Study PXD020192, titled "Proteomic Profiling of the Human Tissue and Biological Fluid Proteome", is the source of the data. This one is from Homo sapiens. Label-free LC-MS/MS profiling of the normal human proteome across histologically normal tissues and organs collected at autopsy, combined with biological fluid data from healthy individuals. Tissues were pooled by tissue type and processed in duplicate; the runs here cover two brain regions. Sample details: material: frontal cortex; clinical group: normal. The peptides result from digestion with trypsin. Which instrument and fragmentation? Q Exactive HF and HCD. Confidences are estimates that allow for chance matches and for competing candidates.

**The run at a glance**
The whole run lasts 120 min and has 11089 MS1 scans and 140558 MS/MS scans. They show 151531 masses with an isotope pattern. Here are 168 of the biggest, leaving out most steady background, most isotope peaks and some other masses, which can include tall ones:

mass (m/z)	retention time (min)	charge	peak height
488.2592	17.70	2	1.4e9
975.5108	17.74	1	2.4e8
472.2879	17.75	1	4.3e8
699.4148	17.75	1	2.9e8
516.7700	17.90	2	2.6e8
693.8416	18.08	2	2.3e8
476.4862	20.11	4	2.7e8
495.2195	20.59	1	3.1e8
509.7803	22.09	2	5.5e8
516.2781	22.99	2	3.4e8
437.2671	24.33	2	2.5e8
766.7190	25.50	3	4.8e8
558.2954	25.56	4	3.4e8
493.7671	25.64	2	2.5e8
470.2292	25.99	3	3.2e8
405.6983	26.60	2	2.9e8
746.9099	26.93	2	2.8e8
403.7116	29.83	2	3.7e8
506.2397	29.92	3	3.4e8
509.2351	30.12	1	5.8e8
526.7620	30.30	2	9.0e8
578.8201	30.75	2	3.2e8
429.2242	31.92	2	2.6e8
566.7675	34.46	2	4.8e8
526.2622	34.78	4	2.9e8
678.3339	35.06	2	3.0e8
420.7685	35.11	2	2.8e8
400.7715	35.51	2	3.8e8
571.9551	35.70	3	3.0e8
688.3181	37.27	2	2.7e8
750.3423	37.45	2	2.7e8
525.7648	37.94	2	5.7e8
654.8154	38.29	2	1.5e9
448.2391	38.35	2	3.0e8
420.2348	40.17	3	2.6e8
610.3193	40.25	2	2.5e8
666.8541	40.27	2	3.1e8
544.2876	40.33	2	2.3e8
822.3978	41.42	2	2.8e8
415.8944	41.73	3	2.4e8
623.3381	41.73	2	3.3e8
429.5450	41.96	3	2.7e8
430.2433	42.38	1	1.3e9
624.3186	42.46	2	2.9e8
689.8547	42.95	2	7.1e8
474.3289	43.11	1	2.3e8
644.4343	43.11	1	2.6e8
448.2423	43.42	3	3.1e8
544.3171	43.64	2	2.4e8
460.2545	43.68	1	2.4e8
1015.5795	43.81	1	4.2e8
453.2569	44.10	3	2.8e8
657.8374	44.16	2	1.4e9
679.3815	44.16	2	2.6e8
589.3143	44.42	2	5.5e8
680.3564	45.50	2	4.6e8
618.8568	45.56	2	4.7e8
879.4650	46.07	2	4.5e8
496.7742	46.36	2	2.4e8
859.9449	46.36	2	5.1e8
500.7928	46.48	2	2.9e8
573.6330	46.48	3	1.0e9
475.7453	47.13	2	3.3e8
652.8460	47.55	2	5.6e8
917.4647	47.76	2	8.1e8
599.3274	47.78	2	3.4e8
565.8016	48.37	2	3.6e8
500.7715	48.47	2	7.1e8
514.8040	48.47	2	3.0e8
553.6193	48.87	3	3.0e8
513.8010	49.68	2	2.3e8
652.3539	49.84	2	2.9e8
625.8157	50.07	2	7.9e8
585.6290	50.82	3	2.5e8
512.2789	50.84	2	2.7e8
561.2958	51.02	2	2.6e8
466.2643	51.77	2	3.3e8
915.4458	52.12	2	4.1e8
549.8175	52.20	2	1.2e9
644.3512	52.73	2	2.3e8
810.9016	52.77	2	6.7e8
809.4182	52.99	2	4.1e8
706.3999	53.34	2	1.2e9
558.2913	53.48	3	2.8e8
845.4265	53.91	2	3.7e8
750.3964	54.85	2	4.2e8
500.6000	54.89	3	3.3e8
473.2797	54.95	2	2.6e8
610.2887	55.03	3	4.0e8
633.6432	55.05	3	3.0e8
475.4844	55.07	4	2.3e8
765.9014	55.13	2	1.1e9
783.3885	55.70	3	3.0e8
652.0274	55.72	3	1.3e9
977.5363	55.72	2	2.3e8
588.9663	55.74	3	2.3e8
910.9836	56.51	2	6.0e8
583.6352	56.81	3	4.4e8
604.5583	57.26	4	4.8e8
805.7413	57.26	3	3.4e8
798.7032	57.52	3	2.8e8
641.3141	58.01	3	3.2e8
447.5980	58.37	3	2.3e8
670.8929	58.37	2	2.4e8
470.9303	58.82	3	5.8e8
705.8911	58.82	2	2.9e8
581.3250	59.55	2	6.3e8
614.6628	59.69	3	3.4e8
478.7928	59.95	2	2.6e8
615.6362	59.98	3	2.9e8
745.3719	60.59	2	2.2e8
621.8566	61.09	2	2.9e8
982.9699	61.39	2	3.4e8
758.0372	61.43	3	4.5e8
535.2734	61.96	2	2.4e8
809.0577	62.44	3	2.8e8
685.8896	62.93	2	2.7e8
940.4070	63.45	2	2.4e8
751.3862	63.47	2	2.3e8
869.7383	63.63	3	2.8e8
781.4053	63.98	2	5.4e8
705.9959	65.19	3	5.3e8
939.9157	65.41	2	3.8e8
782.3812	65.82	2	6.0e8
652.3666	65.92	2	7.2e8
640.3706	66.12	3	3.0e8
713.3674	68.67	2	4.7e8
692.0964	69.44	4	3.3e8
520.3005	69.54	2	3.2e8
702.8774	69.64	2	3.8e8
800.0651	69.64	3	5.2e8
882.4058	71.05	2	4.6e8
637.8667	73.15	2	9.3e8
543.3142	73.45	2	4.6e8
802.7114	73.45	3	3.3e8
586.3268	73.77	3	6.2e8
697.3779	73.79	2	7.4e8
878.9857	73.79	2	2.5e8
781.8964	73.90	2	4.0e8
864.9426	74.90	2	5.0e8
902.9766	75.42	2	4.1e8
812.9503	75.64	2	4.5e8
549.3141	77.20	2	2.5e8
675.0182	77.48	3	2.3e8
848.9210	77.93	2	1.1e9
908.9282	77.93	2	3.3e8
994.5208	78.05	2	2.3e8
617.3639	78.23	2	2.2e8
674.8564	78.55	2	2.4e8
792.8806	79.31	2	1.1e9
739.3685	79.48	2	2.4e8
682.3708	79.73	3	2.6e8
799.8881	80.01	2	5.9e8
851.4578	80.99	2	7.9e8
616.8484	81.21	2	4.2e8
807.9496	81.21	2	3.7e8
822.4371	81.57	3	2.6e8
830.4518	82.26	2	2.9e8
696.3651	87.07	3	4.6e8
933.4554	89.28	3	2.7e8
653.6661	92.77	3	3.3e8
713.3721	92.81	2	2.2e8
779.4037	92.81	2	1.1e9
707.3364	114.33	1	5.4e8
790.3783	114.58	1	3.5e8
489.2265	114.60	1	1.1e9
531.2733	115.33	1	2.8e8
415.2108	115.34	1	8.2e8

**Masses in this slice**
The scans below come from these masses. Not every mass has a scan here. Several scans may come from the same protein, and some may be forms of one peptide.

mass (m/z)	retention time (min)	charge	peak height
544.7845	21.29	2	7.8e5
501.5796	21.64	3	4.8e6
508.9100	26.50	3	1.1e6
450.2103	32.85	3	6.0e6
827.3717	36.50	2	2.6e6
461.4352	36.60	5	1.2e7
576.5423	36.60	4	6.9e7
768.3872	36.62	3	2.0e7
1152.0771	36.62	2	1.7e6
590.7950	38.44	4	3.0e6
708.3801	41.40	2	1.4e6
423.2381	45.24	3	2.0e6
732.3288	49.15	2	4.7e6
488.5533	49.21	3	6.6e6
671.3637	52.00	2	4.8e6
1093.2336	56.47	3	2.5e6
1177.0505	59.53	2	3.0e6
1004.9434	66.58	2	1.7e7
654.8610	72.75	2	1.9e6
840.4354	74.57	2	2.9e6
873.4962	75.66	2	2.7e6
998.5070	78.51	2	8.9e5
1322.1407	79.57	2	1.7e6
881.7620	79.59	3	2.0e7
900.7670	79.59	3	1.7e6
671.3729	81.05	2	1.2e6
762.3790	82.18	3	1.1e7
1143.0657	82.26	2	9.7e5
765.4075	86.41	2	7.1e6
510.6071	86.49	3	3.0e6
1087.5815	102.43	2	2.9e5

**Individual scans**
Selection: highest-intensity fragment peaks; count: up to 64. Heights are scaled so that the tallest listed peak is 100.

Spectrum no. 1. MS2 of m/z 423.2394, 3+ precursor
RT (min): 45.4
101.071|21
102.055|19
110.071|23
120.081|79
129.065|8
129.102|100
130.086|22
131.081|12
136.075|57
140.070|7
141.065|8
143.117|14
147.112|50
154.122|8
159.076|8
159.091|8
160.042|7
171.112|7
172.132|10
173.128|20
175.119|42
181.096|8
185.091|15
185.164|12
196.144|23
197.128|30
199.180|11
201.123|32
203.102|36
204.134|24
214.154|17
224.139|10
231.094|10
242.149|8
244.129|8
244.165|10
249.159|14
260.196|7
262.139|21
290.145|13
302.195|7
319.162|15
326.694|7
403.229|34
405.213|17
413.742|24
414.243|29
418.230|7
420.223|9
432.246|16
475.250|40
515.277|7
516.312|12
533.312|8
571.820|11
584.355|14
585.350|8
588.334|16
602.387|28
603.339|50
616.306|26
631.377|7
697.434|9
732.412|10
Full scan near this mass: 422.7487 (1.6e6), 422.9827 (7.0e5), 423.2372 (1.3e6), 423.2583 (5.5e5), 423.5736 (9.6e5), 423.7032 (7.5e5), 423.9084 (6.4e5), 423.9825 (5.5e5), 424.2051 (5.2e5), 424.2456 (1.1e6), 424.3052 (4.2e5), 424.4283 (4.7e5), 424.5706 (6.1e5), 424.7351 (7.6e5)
Top candidate: YKQIFLGGVDK
Estimated confidence: high, 90%
Peak labels:
* 101.071 = imm. Q
* 120.081 = imm. F
* 129.102 = y1-18
* 130.086 = y1-17
* 136.075 = imm. Y
* 147.112 = y1
* 244.129 = y2-18
* 262.139 = y2
* 418.230 = y4
* 420.223 = b3
* 475.250 = y5
* 533.312 = b4
* 588.334 = y6

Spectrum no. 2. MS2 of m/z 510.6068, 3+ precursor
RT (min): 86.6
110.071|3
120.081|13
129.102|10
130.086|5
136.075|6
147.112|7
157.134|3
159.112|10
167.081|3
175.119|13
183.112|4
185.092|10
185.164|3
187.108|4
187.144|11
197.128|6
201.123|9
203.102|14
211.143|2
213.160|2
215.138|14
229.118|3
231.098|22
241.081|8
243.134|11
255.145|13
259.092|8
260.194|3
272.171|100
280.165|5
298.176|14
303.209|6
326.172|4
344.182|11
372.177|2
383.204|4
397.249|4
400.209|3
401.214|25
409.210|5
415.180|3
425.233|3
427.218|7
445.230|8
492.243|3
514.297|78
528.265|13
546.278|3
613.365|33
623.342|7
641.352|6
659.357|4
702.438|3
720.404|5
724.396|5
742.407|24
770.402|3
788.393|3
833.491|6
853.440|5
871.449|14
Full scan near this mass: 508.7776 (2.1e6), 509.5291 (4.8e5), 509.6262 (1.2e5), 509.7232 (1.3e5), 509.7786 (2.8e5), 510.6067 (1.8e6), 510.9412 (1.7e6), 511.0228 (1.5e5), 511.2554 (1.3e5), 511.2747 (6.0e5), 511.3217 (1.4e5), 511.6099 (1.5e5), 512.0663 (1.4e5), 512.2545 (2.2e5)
Top candidate: TELTTLEEVLEPR
Estimated confidence: very high, 99%
Peak labels:
* 175.119 = y1
* 185.164 = int VL-28
* 187.144 = int LT-28
* 197.128 = int LT-18
* 201.123 = int EV-28
* 203.102 = a2
* 213.160 = int VL
* 215.138 = int LT
* 229.118 = int EV
* 231.098 = b2
* 241.081 = int EE-18
* 243.134 = int EL
* 255.145 = y2-17
* 259.092 = int EE
* 272.171 = y2
* 326.172 = b3-18
* 344.182 = b3
* 372.177 = int LEE
* 383.204 = y3-18
* 401.214 = y3
* 427.218 = b4-18
* 445.230 = b4
* 514.297 = y4
* 528.265 = b5-18
* 546.278 = b5
* 613.365 = y5
* 641.352 = b6-18
* 659.357 = b6
* 724.396 = y6-18
* 742.407 = y6
* 770.402 = b7-18
* 788.393 = b7
* 853.440 = y7-18
* 871.449 = y7

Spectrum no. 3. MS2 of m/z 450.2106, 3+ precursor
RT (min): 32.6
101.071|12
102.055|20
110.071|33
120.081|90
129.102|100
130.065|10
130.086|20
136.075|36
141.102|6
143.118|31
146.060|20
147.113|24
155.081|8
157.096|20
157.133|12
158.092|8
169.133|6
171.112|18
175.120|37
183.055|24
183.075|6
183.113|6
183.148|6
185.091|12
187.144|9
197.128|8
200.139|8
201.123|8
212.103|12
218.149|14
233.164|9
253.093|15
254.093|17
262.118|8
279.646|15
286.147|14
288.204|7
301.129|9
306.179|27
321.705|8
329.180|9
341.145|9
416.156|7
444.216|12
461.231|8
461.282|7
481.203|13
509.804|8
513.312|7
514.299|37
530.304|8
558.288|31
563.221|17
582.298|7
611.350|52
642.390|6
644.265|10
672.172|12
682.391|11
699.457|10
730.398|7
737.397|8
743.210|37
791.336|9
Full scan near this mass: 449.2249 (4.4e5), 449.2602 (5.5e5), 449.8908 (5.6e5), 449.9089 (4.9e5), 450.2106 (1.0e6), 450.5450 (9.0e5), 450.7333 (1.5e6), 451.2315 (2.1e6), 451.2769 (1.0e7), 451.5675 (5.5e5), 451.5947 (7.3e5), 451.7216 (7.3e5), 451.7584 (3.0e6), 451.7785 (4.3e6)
Top candidate: FYHDLDPNEAK
Estimated confidence: very high, 99%
Peak labels:
* 102.055 = imm. E
* 110.071 = imm. H
* 120.081 = imm. F
* 129.102 = y1-18
* 130.086 = y1-17
* 136.075 = imm. Y
* 147.113 = y1
* 200.139 = y2-18
* 201.123 = y2-17
* 218.149 = y2
* 279.646 = y5^2
* 329.180 = y3-18
* 341.145 = int PNE
* 416.156 = int YHD
* 444.216 = y4-17
* 461.231 = y4
* 481.203 = int HDLD
* 558.288 = y5
* 563.221 = b4
* 791.336 = b6

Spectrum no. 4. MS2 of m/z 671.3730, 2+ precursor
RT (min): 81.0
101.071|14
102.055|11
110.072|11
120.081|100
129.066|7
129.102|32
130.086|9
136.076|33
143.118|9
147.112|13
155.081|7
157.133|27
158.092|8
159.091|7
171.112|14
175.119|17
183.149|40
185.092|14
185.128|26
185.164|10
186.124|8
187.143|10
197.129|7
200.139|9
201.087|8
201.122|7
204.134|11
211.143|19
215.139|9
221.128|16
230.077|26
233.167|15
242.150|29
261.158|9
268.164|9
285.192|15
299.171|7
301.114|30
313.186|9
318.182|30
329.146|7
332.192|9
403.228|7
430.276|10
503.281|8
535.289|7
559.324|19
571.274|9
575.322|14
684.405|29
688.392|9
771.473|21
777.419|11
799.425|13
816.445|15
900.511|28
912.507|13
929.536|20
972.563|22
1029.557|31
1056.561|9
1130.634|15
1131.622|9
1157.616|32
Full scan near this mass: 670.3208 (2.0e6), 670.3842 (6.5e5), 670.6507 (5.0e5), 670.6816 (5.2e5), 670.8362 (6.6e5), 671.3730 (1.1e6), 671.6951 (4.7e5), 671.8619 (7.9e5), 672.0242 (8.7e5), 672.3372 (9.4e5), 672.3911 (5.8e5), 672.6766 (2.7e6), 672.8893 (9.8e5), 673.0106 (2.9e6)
Top candidate: LAGAEEVLEAALR
Estimated confidence: very high, 99%
Peak labels:
* 102.055 = imm. E
* 157.133 = a2
* 158.092 = y1-17
* 175.119 = y1
* 185.128 = b2
* 242.150 = b3
* 285.192 = a4
* 313.186 = b4
* 329.146 = int AGAE
* 430.276 = y4
* 559.324 = y5
* 571.274 = b6
* 771.473 = y7
* 900.511 = y8
* 1029.557 = y9
* 1157.616 = y11

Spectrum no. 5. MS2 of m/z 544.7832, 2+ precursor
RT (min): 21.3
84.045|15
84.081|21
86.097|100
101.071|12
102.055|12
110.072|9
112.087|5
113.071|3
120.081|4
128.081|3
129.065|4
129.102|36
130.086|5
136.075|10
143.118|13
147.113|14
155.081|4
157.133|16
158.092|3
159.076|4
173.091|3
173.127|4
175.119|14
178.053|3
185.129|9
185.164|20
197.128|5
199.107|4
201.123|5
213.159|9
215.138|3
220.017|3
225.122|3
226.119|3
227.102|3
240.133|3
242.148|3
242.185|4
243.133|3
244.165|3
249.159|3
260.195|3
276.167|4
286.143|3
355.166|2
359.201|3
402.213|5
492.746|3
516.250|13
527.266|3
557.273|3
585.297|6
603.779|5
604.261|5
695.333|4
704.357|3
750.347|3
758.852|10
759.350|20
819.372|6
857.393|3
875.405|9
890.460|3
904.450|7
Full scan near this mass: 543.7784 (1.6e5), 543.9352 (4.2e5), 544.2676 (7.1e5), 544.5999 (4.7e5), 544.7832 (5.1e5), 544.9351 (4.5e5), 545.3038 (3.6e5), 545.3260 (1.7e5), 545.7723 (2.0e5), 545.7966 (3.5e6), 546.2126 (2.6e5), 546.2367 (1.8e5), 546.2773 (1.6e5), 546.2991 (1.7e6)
Top candidate: ALAEDQINSK
Estimated confidence: low, 45%
Peak labels:
* 84.045 = imm. E-18
* 84.081 = imm. K-17
* 86.097 = imm. L/I
* 101.071 = imm. Q
* 102.055 = imm. E
* 129.102 = y1-18
* 130.086 = y1-17
* 147.113 = y1
* 157.133 = a2
* 185.129 = b2
* 704.357 = y6
* 904.450 = y8

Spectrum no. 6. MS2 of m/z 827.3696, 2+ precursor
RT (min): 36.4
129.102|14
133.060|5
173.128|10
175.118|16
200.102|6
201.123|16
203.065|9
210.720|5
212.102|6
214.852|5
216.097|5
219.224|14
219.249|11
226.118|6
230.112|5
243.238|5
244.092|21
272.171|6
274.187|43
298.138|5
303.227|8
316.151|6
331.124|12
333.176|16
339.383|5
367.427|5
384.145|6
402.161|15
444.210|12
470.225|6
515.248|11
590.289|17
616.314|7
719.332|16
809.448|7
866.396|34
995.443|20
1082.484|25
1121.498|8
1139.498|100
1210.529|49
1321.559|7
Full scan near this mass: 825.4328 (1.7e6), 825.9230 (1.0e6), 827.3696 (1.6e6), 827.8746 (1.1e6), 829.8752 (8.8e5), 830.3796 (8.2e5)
Top candidate: LSDQAGSEFENSDVR
Estimated confidence: very high, 99%
Peak labels:
* 173.128 = a2
* 175.118 = y1
* 200.102 = int QA
* 201.123 = b2
* 203.065 = int SD
* 216.097 = int AGS
* 244.092 = int DQ
* 274.187 = y2
* 298.138 = b3-18
* 316.151 = b3
* 331.124 = int SDQ
* 402.161 = int SDQA
* 444.210 = b4
* 515.248 = b5
* 590.289 = y5
* 719.332 = y6
* 866.396 = y7
* 995.443 = y8
* 1082.484 = y9
* 1121.498 = y10-18
* 1139.498 = y10
* 1210.529 = y11
* 1321.559 = y12-17

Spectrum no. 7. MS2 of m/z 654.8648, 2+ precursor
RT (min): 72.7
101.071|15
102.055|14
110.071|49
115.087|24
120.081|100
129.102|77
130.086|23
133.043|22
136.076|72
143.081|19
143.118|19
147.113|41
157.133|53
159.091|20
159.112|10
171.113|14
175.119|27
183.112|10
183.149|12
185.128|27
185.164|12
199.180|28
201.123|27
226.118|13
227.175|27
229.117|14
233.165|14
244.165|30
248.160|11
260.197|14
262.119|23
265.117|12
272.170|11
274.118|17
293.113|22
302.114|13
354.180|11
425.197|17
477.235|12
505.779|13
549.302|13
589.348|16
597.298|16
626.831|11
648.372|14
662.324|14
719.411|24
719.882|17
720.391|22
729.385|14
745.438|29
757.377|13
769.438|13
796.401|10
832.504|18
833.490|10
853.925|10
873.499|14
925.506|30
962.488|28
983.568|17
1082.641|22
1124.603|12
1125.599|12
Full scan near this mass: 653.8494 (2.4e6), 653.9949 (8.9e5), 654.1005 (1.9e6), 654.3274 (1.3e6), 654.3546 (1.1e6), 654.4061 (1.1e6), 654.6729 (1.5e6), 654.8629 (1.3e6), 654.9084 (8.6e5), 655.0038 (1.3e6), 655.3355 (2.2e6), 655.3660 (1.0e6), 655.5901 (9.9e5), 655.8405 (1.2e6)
Top candidate: AIYELAVASFPK
Estimated confidence: very high, 99%
Peak labels:
* 102.055 = imm. E
* 120.081 = imm. F
* 129.102 = y1-18
* 130.086 = y1-17
* 136.076 = imm. Y
* 147.113 = y1
* 157.133 = a2
* 185.128 = b2
* 244.165 = y2
* 477.235 = b4
* 549.302 = y5
* 648.372 = y6
* 719.411 = y7
* 832.504 = y8
* 1124.603 = y10
* 1125.599 = y10 13C

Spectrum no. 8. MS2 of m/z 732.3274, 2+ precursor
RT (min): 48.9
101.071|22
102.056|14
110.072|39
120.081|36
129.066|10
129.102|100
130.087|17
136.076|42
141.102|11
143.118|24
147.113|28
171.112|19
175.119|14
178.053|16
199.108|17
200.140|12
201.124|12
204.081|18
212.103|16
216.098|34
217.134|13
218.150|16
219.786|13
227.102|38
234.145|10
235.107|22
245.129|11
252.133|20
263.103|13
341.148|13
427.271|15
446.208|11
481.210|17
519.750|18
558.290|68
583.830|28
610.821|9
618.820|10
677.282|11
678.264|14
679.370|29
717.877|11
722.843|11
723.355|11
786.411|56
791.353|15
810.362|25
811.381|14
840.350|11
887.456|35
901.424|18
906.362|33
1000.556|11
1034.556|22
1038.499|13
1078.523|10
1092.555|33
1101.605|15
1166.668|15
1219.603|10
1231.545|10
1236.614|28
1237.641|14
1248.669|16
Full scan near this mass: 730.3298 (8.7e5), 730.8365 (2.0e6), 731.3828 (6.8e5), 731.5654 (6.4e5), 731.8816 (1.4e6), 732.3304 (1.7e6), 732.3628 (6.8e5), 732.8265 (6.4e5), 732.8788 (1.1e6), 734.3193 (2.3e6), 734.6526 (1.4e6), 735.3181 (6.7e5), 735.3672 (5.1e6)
Relative to scan 3, the neutral mass is about 115.03 Da heavier. The peaks in common include scan 3's y1, y2 and y5. Moved by the same mass: that scan's b4 to 678.264 (b5 here), b6 to 906.362 (b7 here).
Top candidate: DFYHDLDPNEAK
Estimated confidence: very high, 99%
Peak labels:
* 102.056 = imm. E
* 110.072 = imm. H
* 120.081 = imm. F
* 129.102 = y1-18
* 130.087 = y1-17
* 136.076 = imm. Y
* 147.113 = y1
* 200.140 = y2-18
* 201.124 = y2-17
* 218.150 = y2
* 235.107 = a2
* 263.103 = b2
* 341.148 = int PNE
* 519.750 = y9^2
* 558.290 = y5
* 678.264 = b5
* 786.411 = y7
* 901.424 = y8
* 906.362 = b7
* 1038.499 = y9

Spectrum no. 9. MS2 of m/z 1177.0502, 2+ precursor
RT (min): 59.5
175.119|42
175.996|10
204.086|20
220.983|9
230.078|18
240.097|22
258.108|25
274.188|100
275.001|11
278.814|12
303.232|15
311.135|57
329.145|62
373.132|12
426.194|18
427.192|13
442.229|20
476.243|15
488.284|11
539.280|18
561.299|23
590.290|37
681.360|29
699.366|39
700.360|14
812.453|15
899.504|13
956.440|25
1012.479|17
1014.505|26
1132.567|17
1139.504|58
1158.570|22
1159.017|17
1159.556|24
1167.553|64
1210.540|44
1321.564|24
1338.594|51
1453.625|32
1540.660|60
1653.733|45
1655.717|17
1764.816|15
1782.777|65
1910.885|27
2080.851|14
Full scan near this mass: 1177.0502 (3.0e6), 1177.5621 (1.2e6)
Top candidate: EQALKELSDQAGSEFENSDVR at M+1
Estimated confidence: very high, 99%
Peak labels:
* 175.119 = y1
* 240.097 = b2-18
* 258.108 = b2
* 274.188 = y2
* 311.135 = b3-18
* 329.145 = b3
* 442.229 = b4
* 476.243 = y4
* 590.290 = y5
* 681.360 = b6-18
* 699.366 = b6
* 812.453 = b7
* 1012.479 = y18^2
* 1014.505 = b9
* 1139.504 = y10
* 1167.553 = parent-18^2
* 1210.540 = y11
* 1321.564 = y12-17
* 1338.594 = y12
* 1453.625 = y13
* 1540.660 = y14
* 1653.733 = y15
* 1782.777 = y16
* 1910.885 = y17

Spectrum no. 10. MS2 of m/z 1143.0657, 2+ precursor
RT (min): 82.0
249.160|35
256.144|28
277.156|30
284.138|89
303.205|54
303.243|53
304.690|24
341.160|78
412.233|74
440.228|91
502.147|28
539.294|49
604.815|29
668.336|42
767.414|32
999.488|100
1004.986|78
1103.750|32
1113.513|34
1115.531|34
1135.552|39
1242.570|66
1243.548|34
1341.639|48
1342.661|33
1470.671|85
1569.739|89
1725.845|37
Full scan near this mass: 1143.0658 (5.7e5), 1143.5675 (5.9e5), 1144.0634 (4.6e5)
Top candidate: LYPWGVVEVENPEHNDFLK
Estimated confidence: high, 90%
Peak labels:
* 249.160 = a2
* 256.144 = int PW-28
* 277.156 = b2
* 284.138 = int PW
* 341.160 = int PWG
* 440.228 = int PWGV
* 539.294 = int PWGVV
* 668.336 = int PWGVVE
* 999.488 = y8
* 1004.986 = y17^2
* 1113.513 = y9
* 1242.570 = y10
* 1341.639 = y11
* 1470.671 = y12
* 1569.739 = y13
* 1725.845 = y15

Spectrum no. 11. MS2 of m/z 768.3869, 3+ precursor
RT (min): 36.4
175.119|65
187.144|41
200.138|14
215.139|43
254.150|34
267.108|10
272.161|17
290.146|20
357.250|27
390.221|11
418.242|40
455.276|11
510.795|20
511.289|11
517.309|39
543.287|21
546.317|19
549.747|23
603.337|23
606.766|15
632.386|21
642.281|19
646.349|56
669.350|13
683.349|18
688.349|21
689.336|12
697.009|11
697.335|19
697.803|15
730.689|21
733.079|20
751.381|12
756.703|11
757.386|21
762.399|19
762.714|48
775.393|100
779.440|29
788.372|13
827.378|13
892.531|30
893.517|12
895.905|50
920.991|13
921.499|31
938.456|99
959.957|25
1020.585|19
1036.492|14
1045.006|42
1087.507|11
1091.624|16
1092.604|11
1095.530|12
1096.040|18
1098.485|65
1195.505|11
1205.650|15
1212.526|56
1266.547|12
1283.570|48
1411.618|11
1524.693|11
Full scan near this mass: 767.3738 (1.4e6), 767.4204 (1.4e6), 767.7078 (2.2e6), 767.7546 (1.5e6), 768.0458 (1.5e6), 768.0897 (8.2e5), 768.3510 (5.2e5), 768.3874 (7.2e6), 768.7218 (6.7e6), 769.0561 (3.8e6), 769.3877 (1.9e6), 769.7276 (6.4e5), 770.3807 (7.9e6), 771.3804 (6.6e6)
Top candidate: LTGIKHELQANC[Carbamidomethyl]YEEVKDR
Estimated confidence: very high, 99%
Peak labels:
* 175.119 = y1
* 187.144 = a2
* 215.139 = b2
* 254.150 = b3-18
* 267.108 = int HE
* 272.161 = b3
* 290.146 = y2
* 390.221 = b7^2
* 418.242 = y3
* 510.795 = b9^2
* 517.309 = y4
* 546.317 = b10^2
* 549.747 = y8^2
* 603.337 = b11^2
* 606.766 = y9^2
* 632.386 = b6-18
* 642.281 = y10^2
* 646.349 = y5
* 683.349 = b12^2
* 697.009 = y17^3
* 697.803 = y11-17^2
* 730.689 = y18^3
* 757.386 = y6-18
* 762.714 = parent-17^3
* 775.393 = y6
* 779.440 = b7
* 827.378 = y13^2
* 892.531 = b8
* 895.905 = y14^2
* 938.456 = y7
* 959.957 = y15^2
* 1020.585 = b9
* 1036.492 = y17-17^2
* 1045.006 = y17^2
* 1091.624 = b10
* 1095.530 = y18^2
* 1096.040 = y18^2 13C
* 1098.485 = y8
* 1195.505 = y9-17
* 1205.650 = b11
* 1212.526 = y9
* 1266.547 = y10-17
* 1283.570 = y10
* 1411.618 = y11
* 1524.693 = y12

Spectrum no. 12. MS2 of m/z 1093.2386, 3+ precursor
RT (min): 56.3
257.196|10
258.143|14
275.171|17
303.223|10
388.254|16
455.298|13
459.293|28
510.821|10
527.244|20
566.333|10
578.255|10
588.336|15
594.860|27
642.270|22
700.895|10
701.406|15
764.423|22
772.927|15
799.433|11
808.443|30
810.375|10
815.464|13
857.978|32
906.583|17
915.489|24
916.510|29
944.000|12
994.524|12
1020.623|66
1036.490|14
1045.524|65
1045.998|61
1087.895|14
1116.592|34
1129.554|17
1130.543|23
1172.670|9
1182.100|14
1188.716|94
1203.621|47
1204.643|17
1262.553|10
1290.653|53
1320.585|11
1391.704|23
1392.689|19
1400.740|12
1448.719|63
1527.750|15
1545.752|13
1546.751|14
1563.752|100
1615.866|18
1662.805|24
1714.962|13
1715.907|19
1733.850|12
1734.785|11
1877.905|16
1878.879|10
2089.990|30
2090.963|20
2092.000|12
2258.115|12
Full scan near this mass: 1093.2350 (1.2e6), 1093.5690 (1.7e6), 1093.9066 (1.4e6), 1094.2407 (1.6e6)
Top candidate: KKPTPIQLNPAPDGSAVN[Deamidated]GTSSAETNLEALQK
Estimated confidence: very high, 99%
Peak labels:
* 257.196 = b2
* 258.143 = y2-17
* 275.171 = y2
* 388.254 = y3
* 455.298 = b4
* 459.293 = y4
* 510.821 = b9^2
* 527.244 = int PDGSAV
* 566.333 = int PIQLN
* 588.336 = y5
* 594.860 = b11^2
* 700.895 = b13^2
* 764.423 = b15-17^2
* 772.927 = b15^2
* 799.433 = b16-18^2
* 808.443 = b16^2
* 815.464 = y7
* 857.978 = b17^2
* 906.583 = b8
* 915.489 = b18^2
* 916.510 = y8
* 944.000 = b19^2
* 994.524 = b20^2
* 1020.623 = b9
* 1036.490 = y21-18^2
* 1116.592 = y10
* 1129.554 = y23^2
* 1188.716 = b11
* 1203.621 = y11
* 1290.653 = y12
* 1391.704 = y13
* 1448.719 = y14
* 1545.752 = y15-18
* 1546.751 = y15-18 13C
* 1563.752 = y15
* 1615.866 = b16
* 1662.805 = y16
* 1714.962 = b17
* 1733.850 = y17
* 1877.905 = y19
* 2089.990 = y21

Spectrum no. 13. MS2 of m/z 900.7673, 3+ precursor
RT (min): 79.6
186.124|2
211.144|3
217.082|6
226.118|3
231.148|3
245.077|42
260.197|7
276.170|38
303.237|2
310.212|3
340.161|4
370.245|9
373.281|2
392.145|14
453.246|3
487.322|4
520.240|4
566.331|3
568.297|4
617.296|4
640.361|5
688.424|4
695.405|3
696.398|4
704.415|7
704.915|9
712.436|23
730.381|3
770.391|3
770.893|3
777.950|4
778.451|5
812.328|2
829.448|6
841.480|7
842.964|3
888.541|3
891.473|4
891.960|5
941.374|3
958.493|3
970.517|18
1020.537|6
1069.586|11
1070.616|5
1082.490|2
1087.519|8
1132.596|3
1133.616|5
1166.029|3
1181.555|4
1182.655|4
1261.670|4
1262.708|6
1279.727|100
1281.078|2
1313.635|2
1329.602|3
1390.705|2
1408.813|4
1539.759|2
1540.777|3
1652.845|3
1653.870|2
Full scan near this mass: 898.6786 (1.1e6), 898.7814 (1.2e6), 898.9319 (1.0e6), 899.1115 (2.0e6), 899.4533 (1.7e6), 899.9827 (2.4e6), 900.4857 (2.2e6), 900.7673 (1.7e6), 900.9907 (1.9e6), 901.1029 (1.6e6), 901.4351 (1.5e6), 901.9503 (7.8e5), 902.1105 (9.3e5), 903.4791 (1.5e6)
Top candidate: [Carbamidomethyl]-KAIPPGC[Carbamidomethyl]GDEVEEEDESILDTVIK
Estimated confidence: very low, 30%
Close rivals: K[Carbamidomethyl]AIPPGC[Carbamidomethyl]GDEVEEEDESILDTVIK - very low, 10%
Peak labels (best match):
* 186.124 = b1
* 260.197 = y2
* 370.245 = b3
* 688.424 = y6
* 888.541 = y8
* 1082.490 = b10
* 1132.596 = y10
* 1166.029 = y21^2
* 1181.555 = b11
* 1390.705 = y12

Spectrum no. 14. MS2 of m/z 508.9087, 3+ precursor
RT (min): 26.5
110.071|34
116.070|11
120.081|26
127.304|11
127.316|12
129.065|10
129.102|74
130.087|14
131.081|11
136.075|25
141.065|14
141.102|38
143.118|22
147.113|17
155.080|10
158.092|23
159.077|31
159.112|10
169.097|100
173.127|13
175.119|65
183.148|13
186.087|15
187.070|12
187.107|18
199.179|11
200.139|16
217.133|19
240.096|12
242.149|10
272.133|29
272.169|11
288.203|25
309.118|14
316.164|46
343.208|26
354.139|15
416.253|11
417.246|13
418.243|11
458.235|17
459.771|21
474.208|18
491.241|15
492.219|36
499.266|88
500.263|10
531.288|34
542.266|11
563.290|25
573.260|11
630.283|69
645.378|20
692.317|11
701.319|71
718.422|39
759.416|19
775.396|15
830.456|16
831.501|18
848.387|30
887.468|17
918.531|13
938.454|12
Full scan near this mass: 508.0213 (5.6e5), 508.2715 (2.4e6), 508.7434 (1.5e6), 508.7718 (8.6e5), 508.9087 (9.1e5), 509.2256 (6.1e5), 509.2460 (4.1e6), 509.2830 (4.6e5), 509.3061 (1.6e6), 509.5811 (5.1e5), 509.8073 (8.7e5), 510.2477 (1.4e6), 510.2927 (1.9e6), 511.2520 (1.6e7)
Relative to scan 11, the neutral mass is about 778.43 Da lighter. The peaks in common include scan 11's y1, y3, y6 and y7. Shifted by that mass: that scan's b9 to 242.149 (b2 here).
Top candidate: LQANC[Carbamidomethyl]YEEVKDR
Estimated confidence: moderate, 65%
Peak labels:
* 136.075 = imm. Y
* 158.092 = y1-17
* 175.119 = y1
* 242.149 = b2
* 272.133 = y2-18
* 418.243 = y3
* 775.396 = y6
* 938.454 = y7

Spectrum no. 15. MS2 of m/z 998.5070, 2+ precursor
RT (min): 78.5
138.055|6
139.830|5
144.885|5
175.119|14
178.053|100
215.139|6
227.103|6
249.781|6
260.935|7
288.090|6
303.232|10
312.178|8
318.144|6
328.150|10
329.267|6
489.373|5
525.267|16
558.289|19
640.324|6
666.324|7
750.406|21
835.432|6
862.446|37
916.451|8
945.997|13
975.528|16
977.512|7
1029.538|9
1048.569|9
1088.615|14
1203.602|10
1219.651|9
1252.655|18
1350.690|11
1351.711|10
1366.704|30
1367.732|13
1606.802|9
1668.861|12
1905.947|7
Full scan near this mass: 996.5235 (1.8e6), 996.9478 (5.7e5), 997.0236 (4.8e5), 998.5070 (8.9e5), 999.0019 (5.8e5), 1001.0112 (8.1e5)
Top candidate: PETPGYVGFANLPNQVHR
Estimated confidence: very high, 99%
Peak labels:
* 175.119 = y1
* 227.103 = b2
* 312.178 = y2
* 318.144 = int PGY
* 328.150 = b3
* 750.406 = y6
* 1048.569 = y9
* 1252.655 = y11
* 1351.711 = y12
* 1668.861 = y15

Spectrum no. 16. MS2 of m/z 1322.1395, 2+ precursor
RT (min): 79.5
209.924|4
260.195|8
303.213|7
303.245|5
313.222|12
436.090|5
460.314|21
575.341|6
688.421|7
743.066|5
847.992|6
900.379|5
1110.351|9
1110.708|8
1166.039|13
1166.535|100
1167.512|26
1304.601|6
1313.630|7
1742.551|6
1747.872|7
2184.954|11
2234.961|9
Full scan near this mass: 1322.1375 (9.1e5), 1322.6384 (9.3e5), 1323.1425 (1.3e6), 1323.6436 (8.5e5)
Top candidate: KAIPPGC[Carbamidomethyl]GDEVEEEDESILDTVIK
Estimated confidence: high, 90%
Peak labels:
* 260.195 = y2
* 313.222 = b3
* 460.314 = y4
* 575.341 = y5
* 688.421 = y6
* 1166.039 = y21^2
* 1313.630 = parent-17^2
* 1747.872 = y15

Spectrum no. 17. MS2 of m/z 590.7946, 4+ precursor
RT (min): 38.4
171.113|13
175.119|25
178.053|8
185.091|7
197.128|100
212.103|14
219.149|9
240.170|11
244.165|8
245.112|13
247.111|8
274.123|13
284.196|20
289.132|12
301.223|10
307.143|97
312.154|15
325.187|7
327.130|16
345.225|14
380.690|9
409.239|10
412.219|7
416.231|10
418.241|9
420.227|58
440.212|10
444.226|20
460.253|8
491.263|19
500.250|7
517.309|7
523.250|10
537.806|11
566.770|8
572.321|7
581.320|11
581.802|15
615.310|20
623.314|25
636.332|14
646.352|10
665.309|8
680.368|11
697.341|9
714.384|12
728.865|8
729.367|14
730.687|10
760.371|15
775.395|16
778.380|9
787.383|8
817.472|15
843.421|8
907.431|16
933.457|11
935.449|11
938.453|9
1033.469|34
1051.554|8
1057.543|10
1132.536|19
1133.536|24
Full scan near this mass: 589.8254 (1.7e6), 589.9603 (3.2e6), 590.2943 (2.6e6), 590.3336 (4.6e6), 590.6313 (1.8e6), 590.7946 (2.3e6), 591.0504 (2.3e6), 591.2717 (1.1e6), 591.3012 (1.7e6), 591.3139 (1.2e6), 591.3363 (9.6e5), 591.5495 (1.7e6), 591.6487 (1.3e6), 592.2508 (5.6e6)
Top candidate: [Carbamidomethyl]-LTGIKHELQANC[Carbamidomethyl]YEEVKDR
Estimated confidence: very low, 25%
Close rivals: LTGIKH[Carbamidomethyl]ELQANC[Carbamidomethyl]YEEVKDR - very low, 5%
Peak labels (best match):
* 171.113 = b1
* 175.119 = y1
* 244.165 = a2
* 418.241 = y3
* 517.309 = y4
* 646.352 = y5
* 730.687 = y18^3
* 775.395 = y6
* 938.453 = y7

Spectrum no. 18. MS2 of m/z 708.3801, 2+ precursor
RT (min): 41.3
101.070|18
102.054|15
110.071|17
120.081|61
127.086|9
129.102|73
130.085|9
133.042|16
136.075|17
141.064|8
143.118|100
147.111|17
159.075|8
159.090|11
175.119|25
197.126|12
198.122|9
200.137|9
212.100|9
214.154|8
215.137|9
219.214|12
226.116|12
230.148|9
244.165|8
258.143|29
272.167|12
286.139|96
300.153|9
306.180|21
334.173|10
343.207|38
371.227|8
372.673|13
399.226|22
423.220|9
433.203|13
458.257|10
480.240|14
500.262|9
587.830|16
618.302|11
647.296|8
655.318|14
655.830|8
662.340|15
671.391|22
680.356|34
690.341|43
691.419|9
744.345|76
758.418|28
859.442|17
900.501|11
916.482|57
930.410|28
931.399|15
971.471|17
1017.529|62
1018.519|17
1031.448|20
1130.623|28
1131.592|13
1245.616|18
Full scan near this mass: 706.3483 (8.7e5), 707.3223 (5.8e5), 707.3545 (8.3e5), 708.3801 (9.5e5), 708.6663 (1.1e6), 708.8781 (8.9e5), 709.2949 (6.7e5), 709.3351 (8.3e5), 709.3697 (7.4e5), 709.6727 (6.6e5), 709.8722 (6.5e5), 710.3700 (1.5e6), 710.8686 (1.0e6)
Top candidate: [Carbamidomethyl]-LDLTGTSGTAVPAR
Estimated confidence: moderate, 70%
Peak labels:
* 143.118 = a1
* 175.119 = y1
* 258.143 = a2
* 286.139 = b2
* 343.207 = y3
* 371.227 = a3
* 399.226 = b3
* 500.262 = b4
* 671.391 = y7
* 758.418 = y8
* 916.482 = y10
* 1017.529 = y11
* 1130.623 = y12

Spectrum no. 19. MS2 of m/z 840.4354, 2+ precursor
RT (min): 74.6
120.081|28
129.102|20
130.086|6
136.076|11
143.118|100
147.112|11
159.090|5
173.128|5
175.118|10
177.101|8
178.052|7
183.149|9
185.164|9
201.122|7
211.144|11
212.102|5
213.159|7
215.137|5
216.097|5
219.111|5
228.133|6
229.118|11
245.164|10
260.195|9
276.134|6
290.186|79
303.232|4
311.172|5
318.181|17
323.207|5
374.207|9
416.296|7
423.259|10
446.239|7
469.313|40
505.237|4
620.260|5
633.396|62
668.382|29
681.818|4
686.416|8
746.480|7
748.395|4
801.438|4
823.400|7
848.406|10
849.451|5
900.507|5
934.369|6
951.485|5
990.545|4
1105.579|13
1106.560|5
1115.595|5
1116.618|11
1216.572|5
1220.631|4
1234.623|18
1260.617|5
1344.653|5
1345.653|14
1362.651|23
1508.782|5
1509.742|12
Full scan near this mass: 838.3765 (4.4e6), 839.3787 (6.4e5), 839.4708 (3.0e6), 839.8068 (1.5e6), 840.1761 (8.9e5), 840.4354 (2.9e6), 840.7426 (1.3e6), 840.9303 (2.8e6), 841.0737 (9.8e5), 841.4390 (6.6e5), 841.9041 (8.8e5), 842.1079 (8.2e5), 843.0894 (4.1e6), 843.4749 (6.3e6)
Top candidate: [Carbamidomethyl]-LFQEDDEIPLYLK
Estimated confidence: moderate, 80%
Peak labels:
* 120.081 = imm. F
* 129.102 = y1-18
* 130.086 = y1-17
* 136.076 = imm. Y
* 143.118 = a1
* 147.112 = y1
* 183.149 = int IP-28
* 211.144 = int IP
* 260.195 = y2
* 276.134 = int FQ
* 290.186 = a2
* 318.181 = b2
* 374.207 = int PLY
* 423.259 = y3
* 446.239 = b3
* 633.396 = y5
* 746.480 = y6
* 934.369 = b7
* 990.545 = y8
* 1105.579 = y9
* 1234.623 = y10
* 1345.653 = y11-17
* 1509.742 = y12

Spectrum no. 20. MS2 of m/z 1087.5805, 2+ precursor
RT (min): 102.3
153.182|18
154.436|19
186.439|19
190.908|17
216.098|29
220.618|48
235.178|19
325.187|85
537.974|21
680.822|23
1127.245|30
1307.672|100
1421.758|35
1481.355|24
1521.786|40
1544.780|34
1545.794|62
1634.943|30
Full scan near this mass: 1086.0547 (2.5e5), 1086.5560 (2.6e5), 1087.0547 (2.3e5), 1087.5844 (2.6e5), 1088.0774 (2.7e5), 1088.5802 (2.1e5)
Top candidate: TNPLNITLPFSFIDYYKK
Estimated confidence: low, 60%
Peak labels:
* 216.098 = b2
* 325.187 = int NPL
* 1307.672 = y10
* 1521.786 = y12

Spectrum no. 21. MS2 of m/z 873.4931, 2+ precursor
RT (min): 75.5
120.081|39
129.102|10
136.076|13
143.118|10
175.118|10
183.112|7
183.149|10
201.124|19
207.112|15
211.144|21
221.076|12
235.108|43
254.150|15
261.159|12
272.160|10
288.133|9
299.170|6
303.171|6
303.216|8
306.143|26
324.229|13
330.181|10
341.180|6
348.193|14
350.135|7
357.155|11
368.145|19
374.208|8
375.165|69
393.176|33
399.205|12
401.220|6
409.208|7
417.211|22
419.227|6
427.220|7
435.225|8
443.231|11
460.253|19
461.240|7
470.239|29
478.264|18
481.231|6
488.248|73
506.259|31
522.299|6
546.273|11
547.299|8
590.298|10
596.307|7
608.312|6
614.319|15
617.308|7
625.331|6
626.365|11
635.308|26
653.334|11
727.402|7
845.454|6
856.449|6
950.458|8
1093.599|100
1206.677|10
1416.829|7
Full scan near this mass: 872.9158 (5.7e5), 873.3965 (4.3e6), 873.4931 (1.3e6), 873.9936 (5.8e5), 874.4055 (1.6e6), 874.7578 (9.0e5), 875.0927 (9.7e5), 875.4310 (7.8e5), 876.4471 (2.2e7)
Top candidate: LSEPLLPAGLEPGSPLR
Estimated confidence: high, 90%
Peak labels:
* 175.118 = y1
* 183.112 = b2-18
* 201.124 = b2
* 409.208 = b4-18
* 427.220 = b4
* 522.299 = b5-18
* 547.299 = y11^2
* 626.365 = y6
* 1093.599 = y11
* 1206.677 = y12
* 1416.829 = y14

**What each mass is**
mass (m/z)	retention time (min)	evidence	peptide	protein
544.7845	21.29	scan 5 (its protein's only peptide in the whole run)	ALAEDQINSK (only a guess)	CRPPA, if the peptide is right (rests on one peptide)
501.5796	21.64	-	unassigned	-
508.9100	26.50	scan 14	LQANC[Carbamidomethyl]YEEVKDR (uncertain)	CFL1, if the peptide is right
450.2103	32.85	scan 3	FYHDLDPNEAK	HSPA12A
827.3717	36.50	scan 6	LSDQAGSEFENSDVR	HSPA12A
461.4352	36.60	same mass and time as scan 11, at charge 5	LTGIKHELQANC[Carbamidomethyl]YEEVKDR	CFL1
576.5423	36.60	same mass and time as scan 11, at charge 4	LTGIKHELQANC[Carbamidomethyl]YEEVKDR	CFL1
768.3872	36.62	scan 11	LTGIKHELQANC[Carbamidomethyl]YEEVKDR	CFL1
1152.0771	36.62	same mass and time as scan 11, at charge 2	LTGIKHELQANC[Carbamidomethyl]YEEVKDR	CFL1
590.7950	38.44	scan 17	[Carbamidomethyl]-LTGIKHELQANC[Carbamidomethyl]YEEVKDR (only a guess)	CFL1, if the peptide is right
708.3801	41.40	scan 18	[Carbamidomethyl]-LDLTGTSGTAVPAR (uncertain)	HSPA12A, if the peptide is right
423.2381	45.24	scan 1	YKQIFLGGVDK	-
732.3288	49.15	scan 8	DFYHDLDPNEAK	HSPA12A
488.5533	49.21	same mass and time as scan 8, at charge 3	DFYHDLDPNEAK	HSPA12A
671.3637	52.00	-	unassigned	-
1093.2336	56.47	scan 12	KKPTPIQLNPAPDGSAVN[Deamidated]GTSSAETNLEALQK	MAP2K1
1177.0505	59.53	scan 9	EQALKELSDQAGSEFENSDVR at M+1	HSPA12A
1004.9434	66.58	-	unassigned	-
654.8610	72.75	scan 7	AIYELAVASFPK	COX7A2
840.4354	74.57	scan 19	[Carbamidomethyl]-LFQEDDEIPLYLK (uncertain)	COX7A2, if the peptide is right
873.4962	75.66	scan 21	LSEPLLPAGLEPGSPLR	TTYH1
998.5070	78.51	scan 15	PETPGYVGFANLPNQVHR	SEPTIN2
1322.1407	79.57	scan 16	KAIPPGC[Carbamidomethyl]GDEVEEEDESILDTVIK	CPLX1
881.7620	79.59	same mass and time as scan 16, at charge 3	KAIPPGC[Carbamidomethyl]GDEVEEEDESILDTVIK	CPLX1
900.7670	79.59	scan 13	[Carbamidomethyl]-KAIPPGC[Carbamidomethyl]GDEVEEEDESILDTVIK (only a guess)	CPLX1, if the peptide is right
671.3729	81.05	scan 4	LAGAEEVLEAALR	DGKQ
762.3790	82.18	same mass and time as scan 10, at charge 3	LYPWGVVEVENPEHNDFLK	SEPTIN2
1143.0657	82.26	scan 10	LYPWGVVEVENPEHNDFLK	SEPTIN2
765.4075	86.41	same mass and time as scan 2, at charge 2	TELTTLEEVLEPR	TTYH1 (or a close relative)
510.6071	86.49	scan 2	TELTTLEEVLEPR	TTYH1 (or a close relative)
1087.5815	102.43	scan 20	TNPLNITLPFSFIDYYKK (uncertain)	HSPA12A, if the peptide is right

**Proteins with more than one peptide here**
- Scans 2 and 21: 2 peptides of Isoform 3 of Protein tweety homolog 1 (TTYH1, Q9H313-3). These scans cover residues 153-165 and 434-450 of its 460 residues. 1 of the peptides could also come from a close relative.
- Scans 3, 6, 8 and 9: 4 peptides of Heat shock 70 kDa protein 12A (HSPA12A, O43301). These scans cover residues 120-131 and 178-198 of its 675 residues. Scans 18 and 20 may belong here too.
- Scans 10 and 15: 2 peptides of Septin-2 (SEPTIN2, Q15019). These scans cover residues 12-29 and 257-275 of its 361 residues.